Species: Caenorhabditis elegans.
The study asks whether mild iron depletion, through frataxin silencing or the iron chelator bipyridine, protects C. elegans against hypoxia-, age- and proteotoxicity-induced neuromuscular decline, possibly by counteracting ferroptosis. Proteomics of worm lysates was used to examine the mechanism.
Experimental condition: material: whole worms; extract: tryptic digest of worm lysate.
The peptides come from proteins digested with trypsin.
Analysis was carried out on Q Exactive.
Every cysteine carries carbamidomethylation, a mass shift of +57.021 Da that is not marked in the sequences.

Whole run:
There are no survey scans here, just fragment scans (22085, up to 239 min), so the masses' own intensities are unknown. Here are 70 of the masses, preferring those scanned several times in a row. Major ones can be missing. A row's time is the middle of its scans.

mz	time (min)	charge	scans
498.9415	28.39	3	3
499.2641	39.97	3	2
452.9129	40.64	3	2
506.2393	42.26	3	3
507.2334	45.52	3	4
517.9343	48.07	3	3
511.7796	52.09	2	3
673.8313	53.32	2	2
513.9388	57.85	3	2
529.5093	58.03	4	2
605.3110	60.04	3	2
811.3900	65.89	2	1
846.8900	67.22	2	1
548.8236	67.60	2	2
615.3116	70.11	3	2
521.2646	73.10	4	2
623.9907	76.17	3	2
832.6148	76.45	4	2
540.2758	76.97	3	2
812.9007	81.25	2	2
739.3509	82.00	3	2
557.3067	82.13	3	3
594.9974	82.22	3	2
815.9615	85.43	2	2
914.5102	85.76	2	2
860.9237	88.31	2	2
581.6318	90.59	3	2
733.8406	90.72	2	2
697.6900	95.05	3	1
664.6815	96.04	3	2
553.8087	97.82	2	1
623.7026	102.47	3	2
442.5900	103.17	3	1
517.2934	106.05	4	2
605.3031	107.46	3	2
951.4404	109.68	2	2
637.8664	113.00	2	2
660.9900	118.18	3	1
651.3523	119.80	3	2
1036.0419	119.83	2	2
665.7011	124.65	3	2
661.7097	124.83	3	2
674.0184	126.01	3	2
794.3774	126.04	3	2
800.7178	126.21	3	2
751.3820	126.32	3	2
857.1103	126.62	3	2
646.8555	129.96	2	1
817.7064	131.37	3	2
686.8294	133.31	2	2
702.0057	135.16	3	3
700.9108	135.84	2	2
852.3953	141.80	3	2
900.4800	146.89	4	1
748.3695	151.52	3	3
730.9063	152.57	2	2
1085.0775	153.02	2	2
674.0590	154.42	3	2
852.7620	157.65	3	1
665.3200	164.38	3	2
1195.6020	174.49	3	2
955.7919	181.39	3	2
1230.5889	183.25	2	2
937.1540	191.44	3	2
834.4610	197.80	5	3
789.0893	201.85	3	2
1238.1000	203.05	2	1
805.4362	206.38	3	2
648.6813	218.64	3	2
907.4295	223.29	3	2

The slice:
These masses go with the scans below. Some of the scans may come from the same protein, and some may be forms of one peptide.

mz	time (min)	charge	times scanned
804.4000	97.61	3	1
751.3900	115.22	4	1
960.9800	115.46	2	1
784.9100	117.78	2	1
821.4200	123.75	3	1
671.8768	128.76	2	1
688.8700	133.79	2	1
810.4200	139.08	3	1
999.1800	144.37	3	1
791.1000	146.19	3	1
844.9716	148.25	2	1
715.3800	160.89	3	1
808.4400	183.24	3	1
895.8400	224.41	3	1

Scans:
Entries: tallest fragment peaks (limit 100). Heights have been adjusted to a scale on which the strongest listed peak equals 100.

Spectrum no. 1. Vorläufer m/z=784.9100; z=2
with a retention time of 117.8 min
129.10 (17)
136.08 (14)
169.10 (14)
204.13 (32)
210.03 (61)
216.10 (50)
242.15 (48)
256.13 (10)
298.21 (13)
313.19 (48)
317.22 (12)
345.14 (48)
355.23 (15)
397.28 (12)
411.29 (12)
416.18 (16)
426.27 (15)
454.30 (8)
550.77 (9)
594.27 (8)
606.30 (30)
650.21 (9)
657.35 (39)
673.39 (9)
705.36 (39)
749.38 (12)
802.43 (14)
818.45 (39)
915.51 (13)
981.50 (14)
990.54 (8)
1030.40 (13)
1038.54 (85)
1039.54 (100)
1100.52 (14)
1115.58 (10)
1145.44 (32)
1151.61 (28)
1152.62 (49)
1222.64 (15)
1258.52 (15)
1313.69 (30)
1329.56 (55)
Peak assignments: 129.10 (y1-H2O); 169.10 (b2); 204.13 (y2); 256.13 (b3); 317.22 (y3); 657.35 (y12^2+); 673.39 (y6); 749.38 (y14^2+); 802.43 (y7); 915.51 (y8); 1115.58 (y10); 1313.69 (y12)
Ranking: {"APSPTAELEDQILGK": 0.99}
From: protein-histidine N-methyltransferase (set-27, Q9BL48)

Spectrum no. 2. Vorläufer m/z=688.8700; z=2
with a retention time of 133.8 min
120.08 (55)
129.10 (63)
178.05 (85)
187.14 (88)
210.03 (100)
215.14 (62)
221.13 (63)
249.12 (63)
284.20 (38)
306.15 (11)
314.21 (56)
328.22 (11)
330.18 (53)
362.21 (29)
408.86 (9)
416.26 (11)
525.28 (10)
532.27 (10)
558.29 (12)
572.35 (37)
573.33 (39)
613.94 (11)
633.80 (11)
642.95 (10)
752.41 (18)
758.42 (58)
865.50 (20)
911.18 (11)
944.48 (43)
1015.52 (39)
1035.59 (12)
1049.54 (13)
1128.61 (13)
Peak assignments: 120.08 (immonium F); 221.13 (a2); 249.12 (b2); 362.21 (b3); 416.26 (y4); 572.35 (y6); 758.42 (y8); 944.48 (y9); 1015.52 (y10); 1128.61 (y11)
Ranking: {"TFLAWADGVGIAR": 0.99}
From: protein-histidine N-methyltransferase (set-27, Q9BL48)

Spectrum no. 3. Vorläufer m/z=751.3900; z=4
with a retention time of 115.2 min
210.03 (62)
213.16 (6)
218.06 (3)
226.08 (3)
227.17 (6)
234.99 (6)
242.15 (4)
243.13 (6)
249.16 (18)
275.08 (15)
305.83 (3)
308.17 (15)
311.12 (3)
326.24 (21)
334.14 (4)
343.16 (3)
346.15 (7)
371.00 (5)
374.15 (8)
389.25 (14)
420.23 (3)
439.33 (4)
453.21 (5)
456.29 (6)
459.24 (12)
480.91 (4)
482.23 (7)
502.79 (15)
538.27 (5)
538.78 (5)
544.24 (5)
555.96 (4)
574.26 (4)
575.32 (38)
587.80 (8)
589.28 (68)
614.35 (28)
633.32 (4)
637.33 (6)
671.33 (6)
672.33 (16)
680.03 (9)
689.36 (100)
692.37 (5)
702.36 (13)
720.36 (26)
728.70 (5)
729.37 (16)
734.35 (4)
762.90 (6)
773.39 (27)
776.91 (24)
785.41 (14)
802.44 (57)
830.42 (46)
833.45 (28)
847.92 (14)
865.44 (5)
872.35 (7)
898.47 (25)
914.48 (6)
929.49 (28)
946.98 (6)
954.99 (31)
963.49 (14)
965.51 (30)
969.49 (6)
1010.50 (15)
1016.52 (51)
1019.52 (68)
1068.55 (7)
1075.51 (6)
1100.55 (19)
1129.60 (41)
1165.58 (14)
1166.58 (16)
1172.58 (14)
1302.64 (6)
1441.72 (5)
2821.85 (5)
Peak assignments: 242.15 (int GAL); 308.17 (b3); 389.25 (y3); 538.27 (b10^2+); 538.78 (y9-NH3^2+); 555.96 (b15^3+); 575.32 (y5); 587.80 (b11^2+); 671.33 (b6); 672.33 (y6-NH3); 689.36 (y6); 720.36 (b13^2+); 773.39 (y13-NH3^2+); 776.91 (b14^2+); 785.41 (y7-NH3); 802.44 (y7); 833.45 (b15^2+); 914.48 (y15^2+); 954.99 (b17^2+); 963.49 (y25^3+); 965.51 (y8); 1010.50 (b18-NH3^2+); 1075.51 (b10); 1100.55 (b19^2+); 1302.64 (b12)
Ranking: {"LGHPHEYGALVQHIIENQYLNGETIR picked at isotope +1": 0.98}
From: 3-hydroxyacyl-CoA dehydrogenase type-2 (ard-1, Q19102)

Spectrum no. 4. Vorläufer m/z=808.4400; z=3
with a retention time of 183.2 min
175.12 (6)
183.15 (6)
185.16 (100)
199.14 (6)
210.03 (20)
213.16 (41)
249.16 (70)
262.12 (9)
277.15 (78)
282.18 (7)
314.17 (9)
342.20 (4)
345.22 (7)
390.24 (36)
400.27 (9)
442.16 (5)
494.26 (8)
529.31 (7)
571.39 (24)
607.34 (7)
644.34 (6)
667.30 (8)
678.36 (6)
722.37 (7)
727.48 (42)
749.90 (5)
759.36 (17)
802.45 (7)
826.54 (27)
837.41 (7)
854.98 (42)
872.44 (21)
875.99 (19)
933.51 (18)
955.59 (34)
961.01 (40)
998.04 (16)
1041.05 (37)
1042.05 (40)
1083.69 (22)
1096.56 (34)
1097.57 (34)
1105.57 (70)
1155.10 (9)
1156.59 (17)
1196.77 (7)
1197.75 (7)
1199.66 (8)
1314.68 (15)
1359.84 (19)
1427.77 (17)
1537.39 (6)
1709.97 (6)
Peak assignments: 175.12 (y1); 185.16 (a2); 213.16 (b2); 249.16 (int YL-CO); 262.12 (int NF); 277.15 (int YL); 342.20 (b3); 571.39 (y5); 727.48 (y7); 802.45 (y14^2+); 826.54 (y8); 875.99 (y15^2+); 955.59 (y9); 1041.05 (y18^2+); 1083.69 (y10); 1096.56 (y19-H2O^2+); 1105.57 (y19^2+); 1155.10 (y20^2+); 1196.77 (y11); 1359.84 (y12)
Ranking: {"LVESENFEDYLKEVGVGLLLR picked at isotope +1": 0.95}
From: Fatty acid-binding protein homolog 5 (lbp-5, O01814)

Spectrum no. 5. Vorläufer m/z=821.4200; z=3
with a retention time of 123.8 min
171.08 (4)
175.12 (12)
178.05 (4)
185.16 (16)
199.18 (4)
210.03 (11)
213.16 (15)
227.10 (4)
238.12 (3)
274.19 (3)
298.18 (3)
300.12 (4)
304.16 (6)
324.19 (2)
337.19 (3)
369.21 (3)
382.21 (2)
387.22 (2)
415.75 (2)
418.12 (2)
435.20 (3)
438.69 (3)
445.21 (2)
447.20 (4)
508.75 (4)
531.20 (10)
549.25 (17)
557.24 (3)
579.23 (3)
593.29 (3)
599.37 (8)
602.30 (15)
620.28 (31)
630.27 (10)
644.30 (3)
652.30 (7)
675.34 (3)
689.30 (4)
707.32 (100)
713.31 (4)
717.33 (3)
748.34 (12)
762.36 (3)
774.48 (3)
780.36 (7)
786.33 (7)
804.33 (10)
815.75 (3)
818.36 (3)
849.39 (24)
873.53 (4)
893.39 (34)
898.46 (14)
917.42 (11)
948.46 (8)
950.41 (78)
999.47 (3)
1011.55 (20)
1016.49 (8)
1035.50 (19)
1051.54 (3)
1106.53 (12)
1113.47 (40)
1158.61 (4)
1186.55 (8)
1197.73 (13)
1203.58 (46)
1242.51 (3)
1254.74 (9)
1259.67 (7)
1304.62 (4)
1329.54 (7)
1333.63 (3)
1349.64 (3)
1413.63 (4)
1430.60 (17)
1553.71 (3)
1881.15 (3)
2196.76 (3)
Peak assignments: 175.12 (y1); 274.19 (y2); 593.29 (y11-H2O^2+); 602.30 (y11^2+); 644.30 (y12-NH3^2+); 748.34 (y6); 815.75 (parent-NH3^3+); 849.39 (y7); 898.46 (b10); 948.46 (y8); 1011.55 (b11); 1035.50 (y9); 1051.54 (y20-H2O^2+); 1106.53 (y10); 1158.61 (b12); 1186.55 (y11-NH3); 1203.58 (y11); 1259.67 (b13); 1304.62 (y12)
Ranking: {"GADVAKEIGGIFTPASVTSEEEVR": 0.90}
From: 3-hydroxyacyl-CoA dehydrogenase type-2 (ard-1, Q19102)

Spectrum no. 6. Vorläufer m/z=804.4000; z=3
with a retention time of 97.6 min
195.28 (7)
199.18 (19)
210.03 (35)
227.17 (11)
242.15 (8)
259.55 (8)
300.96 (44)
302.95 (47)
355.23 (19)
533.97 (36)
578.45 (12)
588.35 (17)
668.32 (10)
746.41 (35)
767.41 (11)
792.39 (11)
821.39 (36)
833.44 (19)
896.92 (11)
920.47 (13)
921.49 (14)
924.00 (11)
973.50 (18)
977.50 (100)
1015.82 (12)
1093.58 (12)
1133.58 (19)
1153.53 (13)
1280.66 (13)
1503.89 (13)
Peak assignments: no ion series assigned
Ranking: no confident match
Part of the spectrum fits: QTEGKVDIVCFGVGSSGTVTGVGR (3+), giving 588.35 (y6); 746.41 (y8); 920.47 (y10); 977.50 (y11); 1280.66 (y14)

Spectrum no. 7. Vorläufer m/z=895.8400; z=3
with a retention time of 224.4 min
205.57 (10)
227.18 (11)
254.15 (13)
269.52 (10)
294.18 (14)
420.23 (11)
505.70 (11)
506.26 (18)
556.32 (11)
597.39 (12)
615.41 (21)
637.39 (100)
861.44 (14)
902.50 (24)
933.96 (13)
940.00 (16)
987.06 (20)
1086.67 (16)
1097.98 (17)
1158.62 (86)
Peak assignments: 294.18 (y2); 506.26 (y4); 861.44 (y7); 902.50 (b8); 1158.62 (y10)
Ranking: {"IALFDQTLIASLLQPLSLNQPDFK": 0.60}
From: Spindle assembly abnormal protein 6 (sas-6, O62479), if the peptide is right

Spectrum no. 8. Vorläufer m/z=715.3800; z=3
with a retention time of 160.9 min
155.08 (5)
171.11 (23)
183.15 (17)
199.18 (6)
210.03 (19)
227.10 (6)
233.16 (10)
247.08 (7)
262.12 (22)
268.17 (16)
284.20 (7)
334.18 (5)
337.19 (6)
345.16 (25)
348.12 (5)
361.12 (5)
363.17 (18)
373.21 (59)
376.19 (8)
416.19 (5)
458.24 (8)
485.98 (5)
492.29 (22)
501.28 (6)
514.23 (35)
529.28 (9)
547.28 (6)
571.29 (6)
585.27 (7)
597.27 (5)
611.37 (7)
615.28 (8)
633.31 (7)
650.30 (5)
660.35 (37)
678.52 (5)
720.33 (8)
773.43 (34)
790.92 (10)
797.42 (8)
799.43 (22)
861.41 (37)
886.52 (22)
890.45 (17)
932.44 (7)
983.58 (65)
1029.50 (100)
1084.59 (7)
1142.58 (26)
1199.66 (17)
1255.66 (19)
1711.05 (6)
Peak assignments: 155.08 (int PG); 171.11 (int GL); 227.10 (int PE); 247.08 (int MD); 262.12 (b2); 268.17 (int PGL); 345.16 (b3-H2O); 363.17 (b3); 373.21 (y3); 458.24 (b4-H2O); 492.29 (y9^2+); 514.23 (int PGLMD); 529.28 (b5-H2O); 547.28 (b5); 615.28 (int PGLMDT); 660.35 (y6); 773.43 (y7); 790.92 (y15-NH3^2+); 797.42 (b8-NH3); 799.43 (y15^2+); 886.52 (y8); 983.58 (y9); 1199.66 (y11)
Ranking: {"FNTIAPGLMDTPLLSSLPEK": 0.90}
From: 3-hydroxyacyl-CoA dehydrogenase type-2 (ard-1, Q19102)

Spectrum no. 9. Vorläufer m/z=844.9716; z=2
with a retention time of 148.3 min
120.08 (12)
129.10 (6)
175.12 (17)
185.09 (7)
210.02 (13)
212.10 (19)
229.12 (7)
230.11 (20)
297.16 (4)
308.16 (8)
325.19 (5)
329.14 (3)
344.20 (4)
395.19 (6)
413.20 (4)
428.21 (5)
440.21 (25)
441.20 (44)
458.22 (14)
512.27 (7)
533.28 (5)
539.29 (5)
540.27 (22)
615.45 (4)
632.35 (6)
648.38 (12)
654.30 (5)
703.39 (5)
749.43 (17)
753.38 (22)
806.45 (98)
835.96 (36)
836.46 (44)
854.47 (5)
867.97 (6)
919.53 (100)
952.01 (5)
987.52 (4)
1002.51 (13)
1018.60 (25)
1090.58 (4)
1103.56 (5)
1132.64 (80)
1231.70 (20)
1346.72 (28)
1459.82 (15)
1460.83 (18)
Peak assignments: 120.08 (immonium F); 175.12 (y1); 212.10 (b2-H2O); 229.12 (int ID); 230.11 (b2); 325.19 (b3-H2O); 329.14 (int DVN); 428.21 (int DVNV); 440.21 (b4-H2O); 441.20 (b4-NH3); 458.22 (b4); 539.29 (b5-H2O); 540.27 (b5-NH3); 648.38 (y5); 654.30 (b6-NH3); 749.43 (y6); 753.38 (b7-NH3); 806.45 (y7); 835.96 (parent-H2O^2+); 836.46 (parent-NH3^2+); 919.53 (y8); 1018.60 (y9); 1132.64 (y10); 1459.82 (y13); 1460.83 (y13 M+1)
Ranking: {"QTIDVNVLGTFNVIR": 0.99}
From: 3-hydroxyacyl-CoA dehydrogenase type-2 (ard-1, Q19102)

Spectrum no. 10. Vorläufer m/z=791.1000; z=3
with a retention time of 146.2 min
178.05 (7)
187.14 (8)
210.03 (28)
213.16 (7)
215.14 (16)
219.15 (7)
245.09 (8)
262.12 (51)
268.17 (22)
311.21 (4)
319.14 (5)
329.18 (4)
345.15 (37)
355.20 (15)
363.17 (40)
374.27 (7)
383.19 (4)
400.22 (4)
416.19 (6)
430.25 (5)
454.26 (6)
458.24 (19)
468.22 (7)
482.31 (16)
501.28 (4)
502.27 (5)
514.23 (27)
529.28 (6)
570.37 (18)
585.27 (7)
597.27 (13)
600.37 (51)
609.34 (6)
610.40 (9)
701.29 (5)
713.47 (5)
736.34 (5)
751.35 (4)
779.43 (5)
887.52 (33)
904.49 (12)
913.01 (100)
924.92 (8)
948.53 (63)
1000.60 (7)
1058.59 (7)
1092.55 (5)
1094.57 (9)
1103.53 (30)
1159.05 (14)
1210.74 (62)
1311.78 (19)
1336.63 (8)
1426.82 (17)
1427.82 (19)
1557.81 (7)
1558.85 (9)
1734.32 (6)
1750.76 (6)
Relative to scan 8, this peptide measures about 227.16 Da heavier. The peaks in common include scan 8's b2 and b3. Shifted by that mass: that scan's y3 to 600.37 (y5 here), y6 to 887.52 (y8 here), y7 to 1000.60 (y9 here), y9 to 1210.74 (y11 here), y11 to 1426.82 (y13 here).
Peak assignments: 187.14 (int TI-CO); 215.14 (int TI); 245.09 (b2-NH3); 262.12 (b2); 268.17 (int PGL); 329.18 (int NTI); 345.15 (b3-H2O); 355.20 (int PEK); 363.17 (b3); 374.27 (y3); 400.22 (int NTIA); 454.26 (int PEKV); 458.24 (b4-H2O); 514.23 (int PGLMD); 529.28 (b5-H2O); 600.37 (y5); 779.43 (y14^2+); 887.52 (y8); 904.49 (y17-NH3^2+); 913.01 (y17^2+); 948.53 (y18^2+); 1000.60 (y9); 1210.74 (y11); 1311.78 (y12); 1426.82 (y13); 1427.82 (y13 M+1)
Ranking: {"FNTIAPGLMDTPLLSSLPEKVK": 0.99}
From: 3-hydroxyacyl-CoA dehydrogenase type-2 (ard-1, Q19102)

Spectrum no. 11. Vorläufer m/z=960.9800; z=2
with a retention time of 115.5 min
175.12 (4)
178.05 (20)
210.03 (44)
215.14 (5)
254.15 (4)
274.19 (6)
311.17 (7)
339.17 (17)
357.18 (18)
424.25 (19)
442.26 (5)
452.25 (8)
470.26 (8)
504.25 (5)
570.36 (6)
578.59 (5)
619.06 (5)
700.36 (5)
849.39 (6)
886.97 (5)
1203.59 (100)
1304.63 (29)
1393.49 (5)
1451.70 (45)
Compared with scan 5, the neutral mass is about 541.29 Da lighter. Shared peaks include that scan's y1, y2, y7, y11 and y12. Moved by the same mass: scan 5's b11 to 470.26 (b5 here).
Peak assignments: 175.12 (y1); 215.14 (a2); 274.19 (y2); 339.17 (b4-H2O); 357.18 (b4); 442.26 (a5); 452.25 (b5-H2O); 470.26 (b5); 849.39 (y7); 1203.59 (y11); 1304.63 (y12); 1451.70 (y13)
Ranking: {"EIGGIFTPASVTSEEEVR": 0.90}
From: 3-hydroxyacyl-CoA dehydrogenase type-2 (ard-1, Q19102)

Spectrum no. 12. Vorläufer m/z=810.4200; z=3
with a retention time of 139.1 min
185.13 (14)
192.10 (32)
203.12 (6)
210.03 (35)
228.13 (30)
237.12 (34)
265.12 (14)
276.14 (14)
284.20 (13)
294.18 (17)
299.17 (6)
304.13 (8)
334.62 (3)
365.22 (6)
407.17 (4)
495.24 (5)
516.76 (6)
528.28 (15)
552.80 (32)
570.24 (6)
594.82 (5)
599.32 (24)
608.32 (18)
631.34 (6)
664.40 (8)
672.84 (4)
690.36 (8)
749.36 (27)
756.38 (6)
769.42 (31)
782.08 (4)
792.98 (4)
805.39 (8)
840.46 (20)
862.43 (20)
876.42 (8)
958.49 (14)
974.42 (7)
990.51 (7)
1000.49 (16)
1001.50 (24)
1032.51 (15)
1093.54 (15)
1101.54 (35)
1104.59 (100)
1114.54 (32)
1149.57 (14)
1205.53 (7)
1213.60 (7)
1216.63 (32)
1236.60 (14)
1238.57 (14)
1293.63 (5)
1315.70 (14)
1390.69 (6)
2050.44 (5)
Peak assignments: 228.13 (b2); 284.20 (int ALV); 294.18 (y2); 299.17 (b3); 365.22 (y3); 516.76 (b9^2+); 528.28 (y4); 599.32 (y5); 769.42 (y7); 840.46 (y8); 1000.49 (y9); 1032.51 (b9); 1101.54 (y20^2+); 1114.54 (y10); 1213.60 (y11); 1216.63 (b11); 1315.70 (b12)
Ranking: {"VQAEYGRLDALVNCAGIAYAFK": 0.90}
From: 3-hydroxyacyl-CoA dehydrogenase type-2 (ard-1, Q19102)

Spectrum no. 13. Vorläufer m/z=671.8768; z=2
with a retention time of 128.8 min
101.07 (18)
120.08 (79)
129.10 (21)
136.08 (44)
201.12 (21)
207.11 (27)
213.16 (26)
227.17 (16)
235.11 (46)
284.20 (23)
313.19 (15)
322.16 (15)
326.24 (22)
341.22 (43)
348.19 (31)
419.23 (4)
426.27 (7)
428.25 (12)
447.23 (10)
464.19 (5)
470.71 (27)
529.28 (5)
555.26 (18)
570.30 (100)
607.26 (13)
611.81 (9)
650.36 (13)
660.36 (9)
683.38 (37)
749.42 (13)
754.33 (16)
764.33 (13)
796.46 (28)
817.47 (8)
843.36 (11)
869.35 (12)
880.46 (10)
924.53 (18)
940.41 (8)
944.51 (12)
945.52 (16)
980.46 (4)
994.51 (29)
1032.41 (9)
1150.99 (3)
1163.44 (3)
Peak assignments: 101.07 (immonium Q); 120.08 (immonium F); 207.11 (a2); 227.17 (int LI); 235.11 (b2); 313.19 (int LAQ); 348.19 (b3); 419.23 (b4); 529.28 (b5-H2O); 570.30 (y5); 683.38 (y6); 796.46 (y7); 924.53 (y8)
Ranking: {"SFLAQLIPNPSR": 0.99}
From: 3-hydroxyacyl-CoA dehydrogenase type-2 (ard-1, Q19102)

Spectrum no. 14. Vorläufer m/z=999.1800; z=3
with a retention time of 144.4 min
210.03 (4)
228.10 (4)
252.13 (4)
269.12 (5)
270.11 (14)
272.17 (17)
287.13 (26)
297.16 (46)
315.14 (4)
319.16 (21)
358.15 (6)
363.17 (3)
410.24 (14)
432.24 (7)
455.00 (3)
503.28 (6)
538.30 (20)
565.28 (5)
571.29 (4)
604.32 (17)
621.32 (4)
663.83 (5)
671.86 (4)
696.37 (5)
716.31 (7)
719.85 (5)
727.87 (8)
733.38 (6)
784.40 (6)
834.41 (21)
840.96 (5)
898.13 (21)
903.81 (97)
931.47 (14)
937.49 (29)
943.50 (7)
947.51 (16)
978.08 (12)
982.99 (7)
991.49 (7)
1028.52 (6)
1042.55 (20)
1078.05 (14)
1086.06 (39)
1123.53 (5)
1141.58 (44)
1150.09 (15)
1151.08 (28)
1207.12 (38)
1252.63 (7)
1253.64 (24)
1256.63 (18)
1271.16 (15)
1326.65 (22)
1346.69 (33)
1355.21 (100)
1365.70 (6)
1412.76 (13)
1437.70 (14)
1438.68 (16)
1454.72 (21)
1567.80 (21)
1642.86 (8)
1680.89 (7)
Peak assignments: no ion series assigned
Ranking: no peptide assigned

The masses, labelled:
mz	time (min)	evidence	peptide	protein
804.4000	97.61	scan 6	no label	-
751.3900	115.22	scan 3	LGHPHEYGALVQHIIENQYLNGETIR picked at isotope +1	ard-1
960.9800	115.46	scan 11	EIGGIFTPASVTSEEEVR	ard-1
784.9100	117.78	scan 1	APSPTAELEDQILGK	set-27
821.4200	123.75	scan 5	GADVAKEIGGIFTPASVTSEEEVR	ard-1
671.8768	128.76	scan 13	SFLAQLIPNPSR	ard-1
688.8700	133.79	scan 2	TFLAWADGVGIAR	set-27
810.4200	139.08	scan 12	VQAEYGRLDALVNCAGIAYAFK	ard-1
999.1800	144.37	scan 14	no label	-
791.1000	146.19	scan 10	FNTIAPGLMDTPLLSSLPEKVK	ard-1
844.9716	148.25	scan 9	QTIDVNVLGTFNVIR	ard-1
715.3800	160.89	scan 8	FNTIAPGLMDTPLLSSLPEK	ard-1
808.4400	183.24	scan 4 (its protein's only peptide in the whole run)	LVESENFEDYLKEVGVGLLLR picked at isotope +1	lbp-5 (rests on one peptide)
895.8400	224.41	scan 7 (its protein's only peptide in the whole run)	IALFDQTLIASLLQPLSLNQPDFK (uncertain)	sas-6, if the peptide is right (rests on one peptide)

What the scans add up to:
- Scans 1 and 2: 2 peptides of protein-histidine N-methyltransferase (set-27, Q9BL48). These scans cover residues 2-16 and 76-88 of its 502 residues.
- Scans 3, 5, 8, 9, 10, 11, 12 and 13: 8 peptides of 3-hydroxyacyl-CoA dehydrogenase type-2 (ard-1, Q19102). These scans cover residues 46-69, 75-96, 113-127 and 190-249 of its 258 residues.